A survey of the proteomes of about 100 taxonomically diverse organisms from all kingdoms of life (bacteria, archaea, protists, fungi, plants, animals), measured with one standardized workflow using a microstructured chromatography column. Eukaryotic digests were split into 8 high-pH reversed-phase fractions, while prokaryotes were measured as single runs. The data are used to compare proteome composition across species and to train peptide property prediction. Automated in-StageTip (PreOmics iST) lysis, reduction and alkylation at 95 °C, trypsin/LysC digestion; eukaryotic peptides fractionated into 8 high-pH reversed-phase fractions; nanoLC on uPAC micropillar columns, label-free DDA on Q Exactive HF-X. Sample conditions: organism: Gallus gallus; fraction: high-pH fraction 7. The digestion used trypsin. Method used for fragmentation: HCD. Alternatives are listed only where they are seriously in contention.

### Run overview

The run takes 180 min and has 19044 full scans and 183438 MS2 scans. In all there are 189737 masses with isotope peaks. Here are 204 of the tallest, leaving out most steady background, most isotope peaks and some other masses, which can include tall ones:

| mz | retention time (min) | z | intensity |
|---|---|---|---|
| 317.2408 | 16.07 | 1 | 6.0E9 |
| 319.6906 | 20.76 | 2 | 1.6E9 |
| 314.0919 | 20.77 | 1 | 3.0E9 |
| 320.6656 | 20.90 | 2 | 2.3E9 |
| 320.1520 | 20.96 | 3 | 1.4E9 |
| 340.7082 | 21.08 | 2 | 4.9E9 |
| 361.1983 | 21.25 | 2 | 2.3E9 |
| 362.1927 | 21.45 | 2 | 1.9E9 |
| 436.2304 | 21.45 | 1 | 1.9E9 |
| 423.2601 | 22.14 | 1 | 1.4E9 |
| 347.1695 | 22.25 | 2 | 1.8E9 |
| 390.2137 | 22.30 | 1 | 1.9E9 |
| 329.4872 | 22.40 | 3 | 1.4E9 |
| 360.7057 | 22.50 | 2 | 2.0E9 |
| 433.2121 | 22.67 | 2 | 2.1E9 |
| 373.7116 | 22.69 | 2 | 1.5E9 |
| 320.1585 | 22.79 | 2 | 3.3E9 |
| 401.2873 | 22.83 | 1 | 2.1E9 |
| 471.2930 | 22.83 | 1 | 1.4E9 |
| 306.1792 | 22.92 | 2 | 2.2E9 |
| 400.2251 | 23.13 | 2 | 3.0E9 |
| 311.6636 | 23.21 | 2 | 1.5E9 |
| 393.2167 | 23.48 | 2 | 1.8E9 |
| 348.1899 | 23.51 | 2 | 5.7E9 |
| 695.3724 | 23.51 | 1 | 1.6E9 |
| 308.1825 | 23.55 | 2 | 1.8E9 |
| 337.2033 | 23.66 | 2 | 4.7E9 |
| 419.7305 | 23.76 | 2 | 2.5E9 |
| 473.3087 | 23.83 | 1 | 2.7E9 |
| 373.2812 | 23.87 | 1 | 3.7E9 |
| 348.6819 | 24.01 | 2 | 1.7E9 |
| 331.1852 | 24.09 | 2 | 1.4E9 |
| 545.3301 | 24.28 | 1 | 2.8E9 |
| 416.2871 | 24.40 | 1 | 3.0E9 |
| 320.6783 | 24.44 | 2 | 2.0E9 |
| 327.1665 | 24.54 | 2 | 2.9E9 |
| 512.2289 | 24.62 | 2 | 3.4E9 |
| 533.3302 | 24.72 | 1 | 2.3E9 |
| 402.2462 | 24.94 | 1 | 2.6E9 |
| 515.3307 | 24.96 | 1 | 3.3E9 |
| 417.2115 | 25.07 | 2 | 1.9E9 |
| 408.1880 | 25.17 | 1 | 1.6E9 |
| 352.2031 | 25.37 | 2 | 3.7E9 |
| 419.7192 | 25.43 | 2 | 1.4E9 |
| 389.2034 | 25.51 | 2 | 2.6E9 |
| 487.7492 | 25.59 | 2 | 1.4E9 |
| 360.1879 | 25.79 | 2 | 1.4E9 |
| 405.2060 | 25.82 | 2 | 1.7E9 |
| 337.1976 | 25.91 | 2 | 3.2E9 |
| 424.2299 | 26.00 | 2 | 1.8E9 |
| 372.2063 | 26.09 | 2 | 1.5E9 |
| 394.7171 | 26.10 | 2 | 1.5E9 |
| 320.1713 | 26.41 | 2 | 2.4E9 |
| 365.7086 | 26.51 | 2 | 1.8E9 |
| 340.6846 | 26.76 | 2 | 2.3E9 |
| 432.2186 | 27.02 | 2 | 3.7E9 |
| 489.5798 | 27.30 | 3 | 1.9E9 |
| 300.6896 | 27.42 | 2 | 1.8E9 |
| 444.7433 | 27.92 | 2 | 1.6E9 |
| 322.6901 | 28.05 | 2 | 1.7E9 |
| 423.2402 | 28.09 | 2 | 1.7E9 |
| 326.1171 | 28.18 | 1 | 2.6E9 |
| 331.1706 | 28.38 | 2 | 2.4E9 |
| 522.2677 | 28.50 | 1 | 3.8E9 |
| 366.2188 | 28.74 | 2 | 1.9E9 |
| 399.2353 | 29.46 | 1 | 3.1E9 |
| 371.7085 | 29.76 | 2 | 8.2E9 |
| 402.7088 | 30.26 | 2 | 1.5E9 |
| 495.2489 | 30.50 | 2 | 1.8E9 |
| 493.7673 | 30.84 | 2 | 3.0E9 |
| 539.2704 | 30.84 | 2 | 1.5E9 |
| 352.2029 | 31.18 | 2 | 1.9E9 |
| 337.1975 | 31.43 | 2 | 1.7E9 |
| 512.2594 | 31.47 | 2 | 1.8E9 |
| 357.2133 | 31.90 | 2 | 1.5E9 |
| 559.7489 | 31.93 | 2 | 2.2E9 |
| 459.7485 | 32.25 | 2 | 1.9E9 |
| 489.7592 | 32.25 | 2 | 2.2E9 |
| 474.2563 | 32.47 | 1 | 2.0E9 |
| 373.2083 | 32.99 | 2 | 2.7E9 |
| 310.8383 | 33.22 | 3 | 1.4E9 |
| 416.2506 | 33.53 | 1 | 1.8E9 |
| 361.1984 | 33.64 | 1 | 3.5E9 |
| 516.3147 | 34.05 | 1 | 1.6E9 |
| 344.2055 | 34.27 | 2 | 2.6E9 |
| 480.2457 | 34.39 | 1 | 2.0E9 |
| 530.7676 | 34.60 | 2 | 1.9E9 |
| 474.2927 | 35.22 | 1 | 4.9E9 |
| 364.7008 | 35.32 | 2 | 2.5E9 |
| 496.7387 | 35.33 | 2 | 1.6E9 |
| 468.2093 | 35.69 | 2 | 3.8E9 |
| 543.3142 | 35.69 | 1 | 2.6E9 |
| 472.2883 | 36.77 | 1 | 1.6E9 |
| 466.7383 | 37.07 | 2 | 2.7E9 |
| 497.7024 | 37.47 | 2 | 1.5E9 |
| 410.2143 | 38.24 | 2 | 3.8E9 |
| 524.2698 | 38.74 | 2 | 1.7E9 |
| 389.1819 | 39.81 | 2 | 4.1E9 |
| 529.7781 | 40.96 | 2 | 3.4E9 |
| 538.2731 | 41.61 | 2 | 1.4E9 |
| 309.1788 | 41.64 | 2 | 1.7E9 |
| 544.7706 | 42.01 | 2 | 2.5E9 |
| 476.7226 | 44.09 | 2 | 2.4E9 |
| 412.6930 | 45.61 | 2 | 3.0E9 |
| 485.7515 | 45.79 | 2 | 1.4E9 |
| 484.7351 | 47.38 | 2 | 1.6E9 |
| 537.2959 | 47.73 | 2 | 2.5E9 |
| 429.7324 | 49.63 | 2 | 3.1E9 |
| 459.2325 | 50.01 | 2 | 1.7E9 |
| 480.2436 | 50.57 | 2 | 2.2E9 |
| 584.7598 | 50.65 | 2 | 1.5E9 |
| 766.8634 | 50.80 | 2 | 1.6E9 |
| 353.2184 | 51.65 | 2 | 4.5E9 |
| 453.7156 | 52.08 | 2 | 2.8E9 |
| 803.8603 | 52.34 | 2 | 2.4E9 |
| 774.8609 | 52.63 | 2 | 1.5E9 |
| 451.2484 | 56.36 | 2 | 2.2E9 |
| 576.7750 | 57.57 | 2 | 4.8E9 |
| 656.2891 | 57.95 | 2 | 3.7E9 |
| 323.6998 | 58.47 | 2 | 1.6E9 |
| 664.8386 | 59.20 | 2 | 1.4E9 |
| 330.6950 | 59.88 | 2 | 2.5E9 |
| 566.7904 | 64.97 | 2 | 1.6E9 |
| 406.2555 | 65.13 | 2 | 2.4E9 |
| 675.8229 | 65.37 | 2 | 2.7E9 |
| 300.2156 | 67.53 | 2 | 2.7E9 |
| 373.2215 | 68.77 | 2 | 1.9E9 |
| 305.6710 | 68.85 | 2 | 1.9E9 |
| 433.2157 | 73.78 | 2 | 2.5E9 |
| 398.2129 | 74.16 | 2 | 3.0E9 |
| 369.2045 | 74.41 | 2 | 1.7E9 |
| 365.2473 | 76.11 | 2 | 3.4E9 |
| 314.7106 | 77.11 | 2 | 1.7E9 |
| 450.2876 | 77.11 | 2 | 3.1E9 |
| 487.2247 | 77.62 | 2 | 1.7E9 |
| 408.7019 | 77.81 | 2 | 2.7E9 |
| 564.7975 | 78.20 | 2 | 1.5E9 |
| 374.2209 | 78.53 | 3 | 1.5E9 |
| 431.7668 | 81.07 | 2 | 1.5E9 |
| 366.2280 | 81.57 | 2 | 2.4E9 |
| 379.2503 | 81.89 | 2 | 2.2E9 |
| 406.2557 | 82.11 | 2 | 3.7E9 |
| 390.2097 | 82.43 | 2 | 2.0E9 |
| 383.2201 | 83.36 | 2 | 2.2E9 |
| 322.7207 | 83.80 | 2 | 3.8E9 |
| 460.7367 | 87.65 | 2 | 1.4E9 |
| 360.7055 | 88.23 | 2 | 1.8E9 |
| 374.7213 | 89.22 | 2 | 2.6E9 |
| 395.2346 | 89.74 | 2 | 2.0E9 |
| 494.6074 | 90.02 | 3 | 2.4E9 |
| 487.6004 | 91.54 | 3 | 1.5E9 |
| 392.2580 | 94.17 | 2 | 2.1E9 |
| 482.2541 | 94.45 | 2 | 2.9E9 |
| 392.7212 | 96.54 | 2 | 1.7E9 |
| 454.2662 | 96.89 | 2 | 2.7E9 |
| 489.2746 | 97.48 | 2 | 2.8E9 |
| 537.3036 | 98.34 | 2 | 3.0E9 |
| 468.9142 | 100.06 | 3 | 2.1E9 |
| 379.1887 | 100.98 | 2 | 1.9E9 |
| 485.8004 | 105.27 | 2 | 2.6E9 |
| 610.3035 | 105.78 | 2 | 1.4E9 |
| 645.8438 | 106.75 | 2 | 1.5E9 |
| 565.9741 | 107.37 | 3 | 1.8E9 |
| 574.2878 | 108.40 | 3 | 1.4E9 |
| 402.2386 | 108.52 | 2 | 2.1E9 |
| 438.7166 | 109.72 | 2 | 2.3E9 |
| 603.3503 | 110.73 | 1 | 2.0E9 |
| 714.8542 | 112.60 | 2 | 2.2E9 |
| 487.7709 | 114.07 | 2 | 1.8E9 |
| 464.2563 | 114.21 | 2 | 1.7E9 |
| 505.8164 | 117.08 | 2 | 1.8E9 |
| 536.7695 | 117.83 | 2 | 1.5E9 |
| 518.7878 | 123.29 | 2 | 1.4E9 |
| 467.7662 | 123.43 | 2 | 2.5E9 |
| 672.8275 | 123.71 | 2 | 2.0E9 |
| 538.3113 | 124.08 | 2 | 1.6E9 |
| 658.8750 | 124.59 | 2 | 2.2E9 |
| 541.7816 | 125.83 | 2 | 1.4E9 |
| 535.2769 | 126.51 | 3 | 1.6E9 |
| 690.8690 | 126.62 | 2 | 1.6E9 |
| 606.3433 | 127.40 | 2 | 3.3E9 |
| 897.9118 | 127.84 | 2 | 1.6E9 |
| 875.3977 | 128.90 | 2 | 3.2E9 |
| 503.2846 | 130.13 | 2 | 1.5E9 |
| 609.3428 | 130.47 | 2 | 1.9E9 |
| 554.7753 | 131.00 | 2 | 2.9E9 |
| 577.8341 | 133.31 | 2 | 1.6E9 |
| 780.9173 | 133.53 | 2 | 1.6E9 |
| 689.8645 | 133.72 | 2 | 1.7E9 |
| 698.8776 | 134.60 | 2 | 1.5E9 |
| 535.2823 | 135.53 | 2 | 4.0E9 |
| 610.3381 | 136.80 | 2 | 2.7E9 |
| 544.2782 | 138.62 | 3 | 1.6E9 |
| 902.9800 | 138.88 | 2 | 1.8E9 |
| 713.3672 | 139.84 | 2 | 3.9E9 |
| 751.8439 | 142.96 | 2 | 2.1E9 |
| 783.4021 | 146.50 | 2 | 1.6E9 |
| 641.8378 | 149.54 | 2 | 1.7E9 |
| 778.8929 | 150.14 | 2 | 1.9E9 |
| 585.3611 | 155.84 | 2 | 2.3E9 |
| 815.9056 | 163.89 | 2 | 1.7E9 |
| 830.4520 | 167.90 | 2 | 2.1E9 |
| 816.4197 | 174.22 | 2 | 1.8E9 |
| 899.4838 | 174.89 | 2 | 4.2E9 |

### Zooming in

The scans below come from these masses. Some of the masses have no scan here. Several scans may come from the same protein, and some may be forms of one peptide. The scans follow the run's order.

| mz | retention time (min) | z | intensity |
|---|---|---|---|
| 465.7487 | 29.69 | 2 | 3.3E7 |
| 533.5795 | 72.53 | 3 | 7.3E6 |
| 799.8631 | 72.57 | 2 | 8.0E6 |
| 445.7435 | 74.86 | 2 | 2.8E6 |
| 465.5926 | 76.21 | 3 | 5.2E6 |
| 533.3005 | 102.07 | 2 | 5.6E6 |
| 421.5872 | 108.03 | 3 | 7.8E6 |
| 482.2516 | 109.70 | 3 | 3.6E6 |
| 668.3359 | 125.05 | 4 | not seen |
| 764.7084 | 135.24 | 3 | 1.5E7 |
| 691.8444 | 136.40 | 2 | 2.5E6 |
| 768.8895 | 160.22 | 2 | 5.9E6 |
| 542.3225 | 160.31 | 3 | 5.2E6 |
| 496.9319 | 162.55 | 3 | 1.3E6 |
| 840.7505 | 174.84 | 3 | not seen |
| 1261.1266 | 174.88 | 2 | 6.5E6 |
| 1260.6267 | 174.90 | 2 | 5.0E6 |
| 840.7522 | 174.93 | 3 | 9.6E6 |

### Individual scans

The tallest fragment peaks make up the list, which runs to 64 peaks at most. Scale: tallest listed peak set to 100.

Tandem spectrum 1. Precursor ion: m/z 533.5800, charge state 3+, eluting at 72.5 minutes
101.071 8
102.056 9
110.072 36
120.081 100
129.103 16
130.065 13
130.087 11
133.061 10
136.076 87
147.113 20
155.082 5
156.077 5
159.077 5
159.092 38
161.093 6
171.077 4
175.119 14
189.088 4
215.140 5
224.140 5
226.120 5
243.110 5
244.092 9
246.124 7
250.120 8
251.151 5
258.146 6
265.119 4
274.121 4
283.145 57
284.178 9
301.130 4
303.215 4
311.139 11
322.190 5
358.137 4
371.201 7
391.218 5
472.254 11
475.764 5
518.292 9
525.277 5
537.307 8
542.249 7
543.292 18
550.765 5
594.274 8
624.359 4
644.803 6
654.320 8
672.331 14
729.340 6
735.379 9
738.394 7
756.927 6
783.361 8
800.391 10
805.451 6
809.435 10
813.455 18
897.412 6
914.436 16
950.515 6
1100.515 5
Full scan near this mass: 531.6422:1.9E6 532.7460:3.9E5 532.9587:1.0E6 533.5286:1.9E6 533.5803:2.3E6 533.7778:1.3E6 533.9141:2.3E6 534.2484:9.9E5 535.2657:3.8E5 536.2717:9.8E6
What each peak is:
| m/z | ion |
|---|---|
| 147.113 | y1 |
| 371.201 | y3 |
| 472.254 | y4 |
| 543.292 | y5 |
| 672.331 | y6 |
| 800.391 | y7 |
| 914.436 | y8 |
| 1100.515 | y9 |
| 550.765 | y9++ |
| 594.274 | y10++ |
| 644.803 | y11++ |
| 311.139 | b2 |
| 129.103 | y1-H2O |
| 130.087 | y1-NH3 |
| 525.277 | y5-H2O |
| 654.320 | y6-H2O |
| 783.361 | y7-NH3 |
| 897.412 | y8-NH3 |
| 542.249 | y9-NH3++ |
| 283.145 | a2 |
| 161.093 | int TS-CO |
| 171.077 | int TS-H2O |
| 189.088 | int TS |
| 243.110 | int NQ |
| 246.124 | int SW-CO |
| 265.119 | int YT |
| 274.121 | int SW |
| 301.130 | int WN |
| 101.071 | immonium Q |
| 102.056 | immonium E |
| 110.072 | immonium H |
| 120.081 | immonium F |
| 136.076 | immonium Y |
| 159.092 | immonium W |
Suggested sequence: FYTSWNQEATSHK
How sure: very high

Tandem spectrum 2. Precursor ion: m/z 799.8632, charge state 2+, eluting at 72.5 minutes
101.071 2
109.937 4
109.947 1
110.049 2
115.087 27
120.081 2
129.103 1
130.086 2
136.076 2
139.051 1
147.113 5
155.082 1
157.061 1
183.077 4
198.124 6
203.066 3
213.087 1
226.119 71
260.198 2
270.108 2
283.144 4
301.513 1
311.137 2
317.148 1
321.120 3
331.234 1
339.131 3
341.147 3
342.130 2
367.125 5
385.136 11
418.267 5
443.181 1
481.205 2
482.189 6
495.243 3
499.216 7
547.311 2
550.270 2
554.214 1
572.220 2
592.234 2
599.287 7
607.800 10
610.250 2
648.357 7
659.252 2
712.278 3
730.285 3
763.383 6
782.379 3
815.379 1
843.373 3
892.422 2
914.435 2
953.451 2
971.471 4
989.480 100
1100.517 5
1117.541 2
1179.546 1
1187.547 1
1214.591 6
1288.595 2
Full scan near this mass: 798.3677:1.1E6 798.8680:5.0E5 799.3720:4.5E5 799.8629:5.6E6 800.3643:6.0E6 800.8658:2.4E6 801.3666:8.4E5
Same neutral mass as scan 1, at another charge and at about the same time. Shared peaks include that scan's b2, y1, y8 and y9.
What each peak is:
| m/z | ion |
|---|---|
| 147.113 | y1 |
| 914.435 | y8 |
| 1100.517 | y9 |
| 1187.547 | y10 |
| 1288.595 | y11 |
| 311.137 | b2 |
| 499.216 | b4 |
| 129.103 | y1-H2O |
| 130.086 | y1-NH3 |
| 782.379 | y7-H2O |
| 481.205 | b4-H2O |
| 283.144 | a2 |
| 101.071 | immonium Q |
| 120.081 | immonium F |
| 136.076 | immonium Y |
Suggested sequence: FYTSWNQEATSHK
How sure: high

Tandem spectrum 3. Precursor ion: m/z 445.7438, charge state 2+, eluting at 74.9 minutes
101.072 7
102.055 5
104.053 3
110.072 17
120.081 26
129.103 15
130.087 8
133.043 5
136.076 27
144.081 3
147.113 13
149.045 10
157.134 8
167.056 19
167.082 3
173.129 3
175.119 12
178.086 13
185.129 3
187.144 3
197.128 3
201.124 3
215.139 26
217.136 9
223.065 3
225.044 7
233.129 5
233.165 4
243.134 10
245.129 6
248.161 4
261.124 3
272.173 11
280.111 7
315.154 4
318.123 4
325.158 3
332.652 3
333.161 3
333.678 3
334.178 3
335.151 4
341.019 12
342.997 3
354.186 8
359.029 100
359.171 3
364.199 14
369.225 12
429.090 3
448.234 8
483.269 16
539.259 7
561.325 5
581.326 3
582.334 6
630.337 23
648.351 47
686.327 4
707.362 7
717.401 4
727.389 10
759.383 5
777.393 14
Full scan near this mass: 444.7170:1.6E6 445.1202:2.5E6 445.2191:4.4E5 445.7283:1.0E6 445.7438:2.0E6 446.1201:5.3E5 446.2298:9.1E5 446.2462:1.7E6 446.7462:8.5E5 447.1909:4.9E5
What each peak is:
| m/z | ion |
|---|---|
| 175.119 | y1 |
| 335.151 | y2 |
| 448.234 | y3 |
| 648.351 | y5 |
| 777.393 | y6 |
| 243.134 | b2 |
| 318.123 | y2-NH3 |
| 630.337 | y5-H2O |
| 759.383 | y6-H2O |
| 215.139 | a2 |
| 102.055 | immonium E |
| 133.043 | immonium C(cam) |
Suggested sequence: LESLIC(cam)R
How sure: very high

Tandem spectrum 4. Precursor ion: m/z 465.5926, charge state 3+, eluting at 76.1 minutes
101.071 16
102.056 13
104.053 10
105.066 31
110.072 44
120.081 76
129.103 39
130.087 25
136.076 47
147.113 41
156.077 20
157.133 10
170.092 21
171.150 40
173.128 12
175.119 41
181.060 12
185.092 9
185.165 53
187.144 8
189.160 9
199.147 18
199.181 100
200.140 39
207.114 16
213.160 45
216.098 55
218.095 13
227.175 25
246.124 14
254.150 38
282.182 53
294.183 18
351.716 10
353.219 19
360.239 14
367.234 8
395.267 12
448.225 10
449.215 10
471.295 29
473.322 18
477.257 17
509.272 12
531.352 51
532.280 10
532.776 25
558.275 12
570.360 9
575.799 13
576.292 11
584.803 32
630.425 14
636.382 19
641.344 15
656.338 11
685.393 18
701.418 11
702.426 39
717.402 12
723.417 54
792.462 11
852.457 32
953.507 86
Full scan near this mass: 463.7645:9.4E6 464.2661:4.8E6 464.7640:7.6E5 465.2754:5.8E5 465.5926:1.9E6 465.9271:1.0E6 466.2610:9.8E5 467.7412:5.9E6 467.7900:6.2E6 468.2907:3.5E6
What each peak is:
| m/z | ion |
|---|---|
| 175.119 | y1 |
| 360.239 | y2 |
| 473.322 | y3 |
| 636.382 | y4 |
| 723.417 | y5 |
| 852.457 | y6 |
| 953.507 | y7 |
| 477.257 | y7++ |
| 584.803 | y9++ |
| 641.344 | y10++ |
| 227.175 | b2 |
| 532.280 | y8-H2O++ |
| 532.776 | y8-NH3++ |
| 575.799 | y9-H2O++ |
| 576.292 | y9-NH3++ |
| 199.181 | a2 |
| 101.071 | immonium Q |
| 102.056 | immonium E |
| 136.076 | immonium Y |
Suggested sequence: LLSQTESYLK(cam)R
How sure: high

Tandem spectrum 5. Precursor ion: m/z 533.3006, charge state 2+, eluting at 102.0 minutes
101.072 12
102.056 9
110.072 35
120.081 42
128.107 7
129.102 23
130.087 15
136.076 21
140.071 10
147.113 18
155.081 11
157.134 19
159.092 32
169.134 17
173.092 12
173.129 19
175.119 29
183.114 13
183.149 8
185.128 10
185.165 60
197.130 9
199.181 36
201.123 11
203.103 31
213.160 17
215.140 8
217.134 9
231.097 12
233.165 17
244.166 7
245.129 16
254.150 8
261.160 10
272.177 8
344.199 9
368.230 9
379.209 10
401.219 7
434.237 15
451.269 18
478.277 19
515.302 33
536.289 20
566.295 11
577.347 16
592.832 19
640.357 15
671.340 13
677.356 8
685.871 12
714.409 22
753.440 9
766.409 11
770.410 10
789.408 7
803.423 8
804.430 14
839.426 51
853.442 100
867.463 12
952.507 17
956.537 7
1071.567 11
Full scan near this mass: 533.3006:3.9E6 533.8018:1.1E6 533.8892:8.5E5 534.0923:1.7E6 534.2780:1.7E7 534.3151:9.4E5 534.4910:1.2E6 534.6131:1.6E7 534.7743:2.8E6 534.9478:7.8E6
What each peak is:
| m/z | ion |
|---|---|
| 175.119 | y1 |
| 451.269 | y3 |
| 566.295 | y4 |
| 766.409 | y6 |
| 853.442 | y7 |
| 952.507 | y8 |
| 213.160 | b2 |
| 434.237 | y3-NH3 |
| 185.165 | a2 |
| 136.076 | immonium Y |
Suggested sequence: IVSSLDLYR
How sure: high

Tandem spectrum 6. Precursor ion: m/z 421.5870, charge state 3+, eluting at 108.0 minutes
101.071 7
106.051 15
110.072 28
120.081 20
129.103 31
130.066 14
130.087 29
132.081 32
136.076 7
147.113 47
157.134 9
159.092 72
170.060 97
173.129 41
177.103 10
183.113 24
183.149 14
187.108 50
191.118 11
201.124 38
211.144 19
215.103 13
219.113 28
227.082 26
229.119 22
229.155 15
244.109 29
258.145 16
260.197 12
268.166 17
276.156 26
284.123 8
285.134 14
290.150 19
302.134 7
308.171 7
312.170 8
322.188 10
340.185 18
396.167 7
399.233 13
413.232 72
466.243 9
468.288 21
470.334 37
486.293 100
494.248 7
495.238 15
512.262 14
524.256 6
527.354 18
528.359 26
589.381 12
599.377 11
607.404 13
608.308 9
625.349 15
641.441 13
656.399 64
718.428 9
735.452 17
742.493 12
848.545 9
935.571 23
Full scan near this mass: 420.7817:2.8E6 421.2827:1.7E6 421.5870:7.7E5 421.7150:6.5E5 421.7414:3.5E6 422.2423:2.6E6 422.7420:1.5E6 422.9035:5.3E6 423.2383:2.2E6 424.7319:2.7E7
What each peak is:
| m/z | ion |
|---|---|
| 147.113 | y1 |
| 260.197 | y2 |
| 470.334 | y4 |
| 735.452 | y6 |
| 935.571 | y8 |
| 468.288 | y8++ |
| 229.119 | b2 |
| 129.103 | y1-H2O |
| 130.087 | y1-NH3 |
| 718.428 | y6-NH3 |
| 201.124 | a2 |
| 284.123 | int DVS-H2O |
| 302.134 | int DVS |
| 466.243 | int SIQH |
| 101.071 | immonium Q |
| 110.072 | immonium H |
Suggested sequence: LDVSIQHPLIK
How sure: very high

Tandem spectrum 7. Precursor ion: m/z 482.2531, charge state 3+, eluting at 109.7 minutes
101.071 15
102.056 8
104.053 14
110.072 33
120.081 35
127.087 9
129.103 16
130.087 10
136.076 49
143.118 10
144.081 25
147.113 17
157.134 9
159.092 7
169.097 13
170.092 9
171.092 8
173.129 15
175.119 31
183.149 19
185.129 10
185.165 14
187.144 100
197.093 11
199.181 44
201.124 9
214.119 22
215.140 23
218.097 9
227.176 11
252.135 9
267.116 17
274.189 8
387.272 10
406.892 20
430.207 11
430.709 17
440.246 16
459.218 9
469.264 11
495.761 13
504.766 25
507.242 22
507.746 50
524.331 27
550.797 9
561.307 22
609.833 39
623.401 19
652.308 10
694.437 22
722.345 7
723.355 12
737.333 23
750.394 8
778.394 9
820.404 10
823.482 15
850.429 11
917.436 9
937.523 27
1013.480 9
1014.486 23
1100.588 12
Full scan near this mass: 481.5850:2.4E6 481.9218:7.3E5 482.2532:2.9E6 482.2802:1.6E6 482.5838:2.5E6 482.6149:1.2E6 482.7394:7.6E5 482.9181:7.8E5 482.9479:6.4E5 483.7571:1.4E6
What each peak is:
| m/z | ion |
|---|---|
| 175.119 | y1 |
| 274.189 | y2 |
| 387.272 | y3 |
| 524.331 | y4 |
| 623.401 | y5 |
| 694.437 | y6 |
| 823.482 | y7 |
| 937.523 | y8 |
| 469.264 | y8++ |
| 1100.588 | y9 |
| 550.797 | y9++ |
| 214.119 | b2 |
| 197.093 | b2-NH3 |
| 102.056 | immonium E |
| 104.053 | immonium M |
| 110.072 | immonium H |
| 136.076 | immonium Y |
Suggested sequence: VNMYNEAVHLVR
How sure: high

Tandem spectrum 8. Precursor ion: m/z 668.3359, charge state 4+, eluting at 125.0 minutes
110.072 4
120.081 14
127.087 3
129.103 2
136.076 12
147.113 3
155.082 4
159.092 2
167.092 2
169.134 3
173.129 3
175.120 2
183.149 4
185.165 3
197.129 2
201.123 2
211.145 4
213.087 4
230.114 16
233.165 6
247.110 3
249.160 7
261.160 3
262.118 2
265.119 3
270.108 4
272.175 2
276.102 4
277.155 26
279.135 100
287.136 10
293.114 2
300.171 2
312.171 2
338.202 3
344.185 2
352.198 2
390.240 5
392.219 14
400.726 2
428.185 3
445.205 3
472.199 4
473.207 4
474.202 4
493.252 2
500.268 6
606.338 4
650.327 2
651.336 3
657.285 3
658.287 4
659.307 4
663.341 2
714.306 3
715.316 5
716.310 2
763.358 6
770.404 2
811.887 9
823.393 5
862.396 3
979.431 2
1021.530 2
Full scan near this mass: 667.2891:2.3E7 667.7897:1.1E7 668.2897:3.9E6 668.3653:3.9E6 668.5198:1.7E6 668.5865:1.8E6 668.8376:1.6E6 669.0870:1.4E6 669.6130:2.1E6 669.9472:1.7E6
What each peak is:
| m/z | ion |
|---|---|
| 175.120 | y1 |
| 272.175 | y2 |
| 500.268 | y4 |
| 763.358 | y13++ |
| 811.887 | y14++ |
| 493.252 | b4 |
| 606.338 | b5 |
| 352.198 | b6++ |
| 400.726 | b7++ |
| 110.072 | immonium H |
| 120.081 | immonium F |
| 136.076 | immonium Y |
Suggested sequence: LQHNLPPFTPPPHTEDSVYPMPR
How sure: high

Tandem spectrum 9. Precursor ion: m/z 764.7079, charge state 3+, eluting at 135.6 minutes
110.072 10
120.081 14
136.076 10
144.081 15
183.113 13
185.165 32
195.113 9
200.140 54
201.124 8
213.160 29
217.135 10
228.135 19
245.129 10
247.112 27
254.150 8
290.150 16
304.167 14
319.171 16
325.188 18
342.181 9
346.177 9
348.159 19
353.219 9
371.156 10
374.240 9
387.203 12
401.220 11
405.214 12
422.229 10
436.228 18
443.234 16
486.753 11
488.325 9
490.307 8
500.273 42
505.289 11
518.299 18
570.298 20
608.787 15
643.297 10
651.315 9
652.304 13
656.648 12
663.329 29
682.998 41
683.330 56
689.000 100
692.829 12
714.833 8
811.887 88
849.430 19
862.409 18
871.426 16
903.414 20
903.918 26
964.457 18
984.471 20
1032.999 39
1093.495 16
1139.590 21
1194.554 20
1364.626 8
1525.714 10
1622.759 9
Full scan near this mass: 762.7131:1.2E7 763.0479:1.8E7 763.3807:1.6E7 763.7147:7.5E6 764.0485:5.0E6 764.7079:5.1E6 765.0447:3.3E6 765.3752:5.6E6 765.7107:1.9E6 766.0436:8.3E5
What each peak is:
| m/z | ion |
|---|---|
| 663.329 | y5 |
| 849.430 | y7 |
| 964.457 | y8 |
| 1093.495 | y9 |
| 1194.554 | y10 |
| 714.833 | y12++ |
| 1525.714 | y13 |
| 1622.759 | y14 |
| 811.887 | y14++ |
| 862.409 | y15++ |
| 984.471 | y17++ |
| 656.648 | y17+++ |
| 1032.999 | y18++ |
| 689.000 | y18+++ |
| 228.135 | b2 |
| 325.188 | b3 |
| 405.214 | b4-NH3 |
| 200.140 | a2 |
| 342.181 | int PPF |
| 346.177 | int PFT |
| 110.072 | immonium H |
| 120.081 | immonium F |
| 136.076 | immonium Y |
Suggested sequence: NLPPFTPPPHTEDSVYPMPR
How sure: very high

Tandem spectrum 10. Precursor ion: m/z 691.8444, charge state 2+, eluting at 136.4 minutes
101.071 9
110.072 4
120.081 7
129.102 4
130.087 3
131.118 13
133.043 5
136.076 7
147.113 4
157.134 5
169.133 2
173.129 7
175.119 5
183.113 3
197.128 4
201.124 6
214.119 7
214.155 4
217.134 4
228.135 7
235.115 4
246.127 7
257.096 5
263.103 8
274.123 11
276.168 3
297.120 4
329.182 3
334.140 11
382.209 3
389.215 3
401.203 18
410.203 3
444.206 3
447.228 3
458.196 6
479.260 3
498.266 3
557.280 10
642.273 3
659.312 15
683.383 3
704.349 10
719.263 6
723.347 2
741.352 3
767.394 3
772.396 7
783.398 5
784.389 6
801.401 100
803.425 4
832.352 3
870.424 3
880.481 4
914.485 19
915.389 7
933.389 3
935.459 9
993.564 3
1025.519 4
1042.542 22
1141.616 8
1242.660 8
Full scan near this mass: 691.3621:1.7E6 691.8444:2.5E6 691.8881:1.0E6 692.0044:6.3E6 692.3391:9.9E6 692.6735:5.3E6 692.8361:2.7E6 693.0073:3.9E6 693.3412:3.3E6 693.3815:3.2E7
What each peak is:
| m/z | ion |
|---|---|
| 175.119 | y1 |
| 659.312 | y6 |
| 772.396 | y7 |
| 935.459 | y8 |
| 263.103 | b2 |
| 334.140 | b3 |
| 447.228 | b4 |
| 458.196 | y4-NH3 |
| 101.071 | immonium Q |
| 120.081 | immonium F |
| 136.076 | immonium Y |
Suggested sequence: DFALYLPSQDGR picked at isotope +1
How sure: very high

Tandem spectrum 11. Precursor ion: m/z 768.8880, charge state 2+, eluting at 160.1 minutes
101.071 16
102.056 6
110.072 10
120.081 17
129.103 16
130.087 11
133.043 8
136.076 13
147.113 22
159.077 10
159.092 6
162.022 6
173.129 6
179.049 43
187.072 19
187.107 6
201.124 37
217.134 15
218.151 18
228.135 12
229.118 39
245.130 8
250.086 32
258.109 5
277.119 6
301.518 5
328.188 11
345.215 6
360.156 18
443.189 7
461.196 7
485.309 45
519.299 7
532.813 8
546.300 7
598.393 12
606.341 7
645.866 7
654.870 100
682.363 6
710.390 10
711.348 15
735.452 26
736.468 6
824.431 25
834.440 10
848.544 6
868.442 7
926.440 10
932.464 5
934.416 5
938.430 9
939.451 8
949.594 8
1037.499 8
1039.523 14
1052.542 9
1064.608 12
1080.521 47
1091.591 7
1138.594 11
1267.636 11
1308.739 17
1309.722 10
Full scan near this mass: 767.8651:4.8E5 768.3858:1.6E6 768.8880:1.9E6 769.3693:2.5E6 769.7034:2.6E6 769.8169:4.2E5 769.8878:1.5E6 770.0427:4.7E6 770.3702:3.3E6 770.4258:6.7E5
What each peak is:
| m/z | ion |
|---|---|
| 147.113 | y1 |
| 519.299 | y4 |
| 682.363 | y5 |
| 868.442 | y6 |
| 1080.521 | y8 |
| 229.118 | b2 |
| 328.188 | b3 |
| 129.103 | y1-H2O |
| 130.087 | y1-NH3 |
| 201.124 | a2 |
| 101.071 | immonium Q |
| 133.043 | immonium C(cam) |
| 136.076 | immonium Y |
| 159.092 | immonium W |
Suggested sequence: LDVQPDWYC(cam)LVK picked at isotope +1
How sure: high

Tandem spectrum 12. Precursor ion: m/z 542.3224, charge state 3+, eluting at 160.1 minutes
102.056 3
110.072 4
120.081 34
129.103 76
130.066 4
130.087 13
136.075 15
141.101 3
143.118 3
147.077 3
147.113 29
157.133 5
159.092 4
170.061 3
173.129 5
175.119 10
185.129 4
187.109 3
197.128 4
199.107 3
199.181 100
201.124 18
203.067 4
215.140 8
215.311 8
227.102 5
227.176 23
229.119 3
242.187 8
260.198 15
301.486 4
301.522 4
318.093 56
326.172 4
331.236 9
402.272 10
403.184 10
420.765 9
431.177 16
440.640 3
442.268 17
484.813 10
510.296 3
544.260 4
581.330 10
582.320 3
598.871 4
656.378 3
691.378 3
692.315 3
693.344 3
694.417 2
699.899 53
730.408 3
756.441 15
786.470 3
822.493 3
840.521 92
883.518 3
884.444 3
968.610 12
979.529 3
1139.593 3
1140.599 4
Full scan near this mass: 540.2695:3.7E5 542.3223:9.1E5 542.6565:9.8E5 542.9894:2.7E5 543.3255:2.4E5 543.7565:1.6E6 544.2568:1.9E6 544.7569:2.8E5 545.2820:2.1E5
What each peak is:
| m/z | ion |
|---|---|
| 147.113 | y1 |
| 260.198 | y2 |
| 331.236 | y3 |
| 402.272 | y4 |
| 840.521 | y8 |
| 420.765 | y8++ |
| 968.610 | y9 |
| 484.813 | y9++ |
| 598.871 | y11++ |
| 656.378 | y12++ |
| 699.899 | y13++ |
| 756.441 | y14++ |
| 227.176 | b2 |
| 544.260 | b5 |
| 129.103 | y1-H2O |
| 130.087 | y1-NH3 |
| 242.187 | y2-H2O |
| 691.378 | y13-NH3++ |
| 199.181 | a2 |
| 157.133 | int LA-CO |
| 173.129 | int LS-CO |
| 185.129 | int LA |
| 199.107 | int PE-CO |
| 201.124 | int LS |
| 203.067 | int SD |
| 227.102 | int PE |
| 229.119 | int DL |
| 318.093 | int SDD |
| 326.172 | int PEV |
| 431.177 | int LSDD |
| 510.296 | int PEVLA |
| 581.330 | int PEVLAA |
| 102.056 | immonium E |
Suggested sequence: LLSDDLKPEVLAALK
How sure: very high

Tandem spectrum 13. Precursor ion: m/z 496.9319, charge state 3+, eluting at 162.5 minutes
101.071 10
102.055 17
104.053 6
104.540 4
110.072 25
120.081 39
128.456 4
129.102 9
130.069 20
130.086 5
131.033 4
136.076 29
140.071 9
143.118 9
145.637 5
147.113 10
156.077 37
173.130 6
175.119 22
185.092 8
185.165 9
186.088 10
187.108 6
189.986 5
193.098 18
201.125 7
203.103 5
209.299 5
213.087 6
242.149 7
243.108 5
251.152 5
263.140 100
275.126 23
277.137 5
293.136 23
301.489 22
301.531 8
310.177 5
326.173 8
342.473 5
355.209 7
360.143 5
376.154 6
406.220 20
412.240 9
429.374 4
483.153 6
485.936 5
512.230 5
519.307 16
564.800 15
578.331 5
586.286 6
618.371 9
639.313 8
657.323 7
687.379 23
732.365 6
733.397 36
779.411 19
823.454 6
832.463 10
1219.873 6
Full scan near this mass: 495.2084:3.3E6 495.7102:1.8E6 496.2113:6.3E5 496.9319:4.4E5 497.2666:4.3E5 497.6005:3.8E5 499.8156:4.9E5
What each peak is:
| m/z | ion |
|---|---|
| 156.077 | y1 |
| 293.136 | y2 |
| 406.220 | y3 |
| 519.307 | y4 |
| 618.371 | y5 |
| 733.397 | y6 |
| 832.463 | y7 |
| 586.286 | b5 |
| 657.323 | b6 |
| 275.126 | y2-H2O |
| 564.800 | y10-NH3++ |
| 213.087 | b2-H2O |
| 326.173 | b3-H2O |
| 639.313 | b6-H2O |
| 102.055 | a1 |
| 203.103 | a2 |
| 101.071 | immonium Q |
| 110.072 | immonium H |
Suggested sequence: ETLQNAVDVLLHH
How sure: very high

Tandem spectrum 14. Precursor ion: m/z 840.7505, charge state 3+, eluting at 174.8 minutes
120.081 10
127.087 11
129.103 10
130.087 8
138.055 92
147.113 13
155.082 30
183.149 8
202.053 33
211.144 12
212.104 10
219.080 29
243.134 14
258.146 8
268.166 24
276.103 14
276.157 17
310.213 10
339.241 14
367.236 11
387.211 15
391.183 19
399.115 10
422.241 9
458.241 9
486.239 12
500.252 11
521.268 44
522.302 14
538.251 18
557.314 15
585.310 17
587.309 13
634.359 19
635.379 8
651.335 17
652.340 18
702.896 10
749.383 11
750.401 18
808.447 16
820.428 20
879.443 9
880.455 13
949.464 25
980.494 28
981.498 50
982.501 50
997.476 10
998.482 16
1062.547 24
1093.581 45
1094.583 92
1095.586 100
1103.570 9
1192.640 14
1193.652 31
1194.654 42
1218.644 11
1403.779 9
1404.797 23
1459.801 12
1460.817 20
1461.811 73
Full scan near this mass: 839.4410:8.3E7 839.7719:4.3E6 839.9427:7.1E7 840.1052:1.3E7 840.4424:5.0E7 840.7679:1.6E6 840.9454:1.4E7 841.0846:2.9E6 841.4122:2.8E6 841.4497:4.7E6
What each peak is:
| m/z | ion |
|---|---|
| 147.113 | y1 |
| 521.268 | y4 |
| 634.359 | y5 |
| 749.383 | y6 |
| 820.428 | y7 |
| 949.464 | y8 |
| 1062.547 | y9 |
| 1218.644 | y11 |
| 1459.801 | y14 |
| 129.103 | y1-H2O |
| 130.087 | y1-NH3 |
| 1460.817 | y14 isotope |
Suggested sequence: SNSSLESNLEGLAGVLEADLPNYK
How sure: high

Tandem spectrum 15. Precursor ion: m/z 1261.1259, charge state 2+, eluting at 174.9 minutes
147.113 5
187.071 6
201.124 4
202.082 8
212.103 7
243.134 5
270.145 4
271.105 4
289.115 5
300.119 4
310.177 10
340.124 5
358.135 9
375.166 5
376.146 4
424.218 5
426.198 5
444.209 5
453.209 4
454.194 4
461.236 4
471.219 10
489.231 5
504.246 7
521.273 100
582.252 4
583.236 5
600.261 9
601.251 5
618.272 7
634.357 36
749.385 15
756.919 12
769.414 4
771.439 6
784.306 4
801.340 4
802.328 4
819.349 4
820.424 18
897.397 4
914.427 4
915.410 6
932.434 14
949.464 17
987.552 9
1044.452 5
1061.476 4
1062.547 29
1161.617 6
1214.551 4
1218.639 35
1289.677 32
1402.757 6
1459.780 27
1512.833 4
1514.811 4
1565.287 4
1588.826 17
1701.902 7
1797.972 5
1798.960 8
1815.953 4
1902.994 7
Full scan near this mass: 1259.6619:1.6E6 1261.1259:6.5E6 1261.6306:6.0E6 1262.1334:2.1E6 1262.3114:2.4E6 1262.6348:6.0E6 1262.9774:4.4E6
What each peak is:
| m/z | ion |
|---|---|
| 147.113 | y1 |
| 310.177 | y2 |
| 424.218 | y3 |
| 521.273 | y4 |
| 634.357 | y5 |
| 749.385 | y6 |
| 820.424 | y7 |
| 949.464 | y8 |
| 1062.547 | y9 |
| 1161.617 | y10 |
| 1218.639 | y11 |
| 1289.677 | y12 |
| 1402.757 | y13 |
| 1459.780 | y14 |
| 1588.826 | y15 |
| 1701.902 | y16 |
| 1815.953 | y17 |
| 1902.994 | y18 |
| 202.082 | b2 |
| 289.115 | b3 |
| 376.146 | b4 |
| 489.231 | b5 |
| 618.272 | b6 |
| 819.349 | b8 |
| 932.434 | b9 |
| 1061.476 | b10 |
| 504.246 | y4-NH3 |
| 271.105 | b3-H2O |
| 358.135 | b4-H2O |
| 471.219 | b5-H2O |
| 600.261 | b6-H2O |
| 601.251 | b6-NH3 |
| 801.340 | b8-H2O |
| 802.328 | b8-NH3 |
| 914.427 | b9-H2O |
| 915.410 | b9-NH3 |
| 1044.452 | b10-NH3 |
| 1214.551 | b12-NH3 |
| 461.236 | a5 |
| 187.071 | int EG |
| 201.124 | int SL |
| 212.103 | int PN |
| 243.134 | int LE |
| 375.166 | int PNY |
| 444.209 | int LESN |
Suggested sequence: SNSSLESNLEGLAGVLEADLPNYK picked at isotope +1
How sure: very high

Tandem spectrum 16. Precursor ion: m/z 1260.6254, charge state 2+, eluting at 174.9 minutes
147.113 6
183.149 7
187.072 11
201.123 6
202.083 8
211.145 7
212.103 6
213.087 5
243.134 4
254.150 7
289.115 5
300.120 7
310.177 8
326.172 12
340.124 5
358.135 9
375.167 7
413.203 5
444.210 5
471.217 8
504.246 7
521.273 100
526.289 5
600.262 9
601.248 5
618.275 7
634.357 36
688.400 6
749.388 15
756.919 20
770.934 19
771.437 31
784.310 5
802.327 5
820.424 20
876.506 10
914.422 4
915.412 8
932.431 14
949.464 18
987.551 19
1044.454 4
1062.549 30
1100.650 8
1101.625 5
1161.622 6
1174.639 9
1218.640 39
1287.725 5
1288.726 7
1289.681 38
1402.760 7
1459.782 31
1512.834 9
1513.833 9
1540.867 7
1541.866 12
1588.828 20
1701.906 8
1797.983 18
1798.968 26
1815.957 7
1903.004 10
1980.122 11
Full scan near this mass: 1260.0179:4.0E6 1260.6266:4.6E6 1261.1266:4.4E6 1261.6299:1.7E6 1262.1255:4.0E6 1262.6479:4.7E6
Same neutral mass as scan 14, in a different charge state and at about the same time. Recurring here: scan 14's y4, y5, y6, y7, y8, y9, y11 and y14.
What each peak is:
| m/z | ion |
|---|---|
| 147.113 | y1 |
| 310.177 | y2 |
| 521.273 | y4 |
| 634.357 | y5 |
| 749.388 | y6 |
| 820.424 | y7 |
| 949.464 | y8 |
| 1062.549 | y9 |
| 1161.622 | y10 |
| 1218.640 | y11 |
| 1289.681 | y12 |
| 1402.760 | y13 |
| 1459.782 | y14 |
| 1588.828 | y15 |
| 1701.906 | y16 |
| 1815.957 | y17 |
| 202.083 | b2 |
| 289.115 | b3 |
| 618.275 | b6 |
| 932.431 | b9 |
| 504.246 | y4-NH3 |
| 358.135 | b4-H2O |
| 471.217 | b5-H2O |
| 600.262 | b6-H2O |
| 601.248 | b6-NH3 |
| 802.327 | b8-NH3 |
| 914.422 | b9-H2O |
| 915.412 | b9-NH3 |
| 1044.454 | b10-NH3 |
| 183.149 | int LP-CO |
| 187.072 | int EG |
| 201.123 | int SL |
| 211.145 | int LP |
| 212.103 | int PN |
| 243.134 | int LE |
| 326.172 | int DLP |
| 375.167 | int PNY |
| 444.210 | int LESN |
Suggested sequence: SNSSLESNLEGLAGVLEADLPNYK
How sure: very high

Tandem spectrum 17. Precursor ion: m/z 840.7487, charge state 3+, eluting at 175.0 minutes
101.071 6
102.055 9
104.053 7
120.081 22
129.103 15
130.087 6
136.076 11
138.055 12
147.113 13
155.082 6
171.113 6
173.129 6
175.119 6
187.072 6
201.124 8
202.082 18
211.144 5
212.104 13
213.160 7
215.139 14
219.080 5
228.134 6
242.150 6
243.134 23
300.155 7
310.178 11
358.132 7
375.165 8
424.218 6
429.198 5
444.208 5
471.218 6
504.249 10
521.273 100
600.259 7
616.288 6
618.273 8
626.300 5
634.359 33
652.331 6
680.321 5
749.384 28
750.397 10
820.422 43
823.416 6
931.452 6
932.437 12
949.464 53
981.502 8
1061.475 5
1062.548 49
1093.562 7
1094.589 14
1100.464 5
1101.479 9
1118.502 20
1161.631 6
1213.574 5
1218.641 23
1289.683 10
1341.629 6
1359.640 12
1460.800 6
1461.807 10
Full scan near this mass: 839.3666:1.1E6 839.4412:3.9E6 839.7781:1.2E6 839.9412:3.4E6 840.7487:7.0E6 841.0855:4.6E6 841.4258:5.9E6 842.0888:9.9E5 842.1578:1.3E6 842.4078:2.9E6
Same precursor as scan 14 and at about the same time. Shared peaks include scan 14's y1, y4, y5, y6, y7, y8, y9 and y11.
What each peak is:
| m/z | ion |
|---|---|
| 147.113 | y1 |
| 310.178 | y2 |
| 424.218 | y3 |
| 521.273 | y4 |
| 634.359 | y5 |
| 749.384 | y6 |
| 820.422 | y7 |
| 949.464 | y8 |
| 1062.548 | y9 |
| 1218.641 | y11 |
| 1289.683 | y12 |
| 202.082 | b2 |
| 618.273 | b6 |
| 932.437 | b9 |
| 1061.475 | b10 |
| 1118.502 | b11 |
| 1359.640 | b14 |
| 129.103 | y1-H2O |
| 130.087 | y1-NH3 |
| 504.249 | y4-NH3 |
| 931.452 | y8-H2O |
| 471.218 | b5-H2O |
| 600.259 | b6-H2O |
| 1101.479 | b11-NH3 |
| 1213.574 | b12-H2O |
| 1341.629 | b14-H2O |
| 171.113 | int GL |
| 173.129 | int SL-CO |
| 187.072 | int EG |
| 201.124 | int SL |
| 211.144 | int LP |
| 212.104 | int PN |
| 213.160 | int VL |
| 215.139 | int LE-CO |
| 228.134 | int NL |
| 242.150 | int GLA |
| 243.134 | int LE |
| 300.155 | int LEG |
| 375.165 | int PNY |
| 429.198 | int LEAD |
| 444.208 | int LESN |
| 102.055 | immonium E |
| 136.076 | immonium Y |
Suggested sequence: SNSSLESNLEGLAGVLEADLPNYK
How sure: high

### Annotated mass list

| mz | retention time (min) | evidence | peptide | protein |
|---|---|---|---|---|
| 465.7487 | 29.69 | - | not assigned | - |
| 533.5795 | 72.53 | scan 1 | FYTSWNQEATSHK | SACS |
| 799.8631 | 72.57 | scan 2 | FYTSWNQEATSHK | SACS |
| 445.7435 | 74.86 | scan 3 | LESLIC(cam)R | NCBP1 |
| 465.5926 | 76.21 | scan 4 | LLSQTESYLK(cam)R | NCBP1 |
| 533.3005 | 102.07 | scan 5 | IVSSLDLYR | SACS |
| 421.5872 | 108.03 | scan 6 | LDVSIQHPLIK | SACS |
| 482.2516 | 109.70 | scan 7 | VNMYNEAVHLVR | NCBP1 |
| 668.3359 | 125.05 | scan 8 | LQHNLPPFTPPPHTEDSVYPMPR | NCBP1 |
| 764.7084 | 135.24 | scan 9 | NLPPFTPPPHTEDSVYPMPR | NCBP1 |
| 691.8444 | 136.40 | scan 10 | DFALYLPSQDGR picked at isotope +1 | SACS |
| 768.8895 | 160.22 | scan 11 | LDVQPDWYC(cam)LVK picked at isotope +1 | SACS |
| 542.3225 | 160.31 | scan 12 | LLSDDLKPEVLAALK | SACS |
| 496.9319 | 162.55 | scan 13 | ETLQNAVDVLLHH | SACS |
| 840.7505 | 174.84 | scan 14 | SNSSLESNLEGLAGVLEADLPNYK | NCBP1 |
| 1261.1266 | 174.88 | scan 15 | SNSSLESNLEGLAGVLEADLPNYK picked at isotope +1 | NCBP1 |
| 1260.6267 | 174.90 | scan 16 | SNSSLESNLEGLAGVLEADLPNYK | NCBP1 |
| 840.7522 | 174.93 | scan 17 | SNSSLESNLEGLAGVLEADLPNYK | NCBP1 |

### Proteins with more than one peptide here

- Scans 1, 2, 5, 6, 10, 11, 12 and 13: 7 peptides of Sacsin (SACS, A0A8V0XRW6). These scans cover residues 726-740, 873-883, 2988-2999, 3639-3651, 3924-3935, 4256-4264 and 4418-4430 of its 4599 residues.
- Scans 3, 4, 7, 8, 9, 14, 15, 16 and 17: 6 peptides of Nuclear cap-binding protein subunit 1 (NCBP1, Q5ZJZ6). These scans cover residues 33-39, 44-67, 120-131, 197-207 and 266-288 of its 793 residues.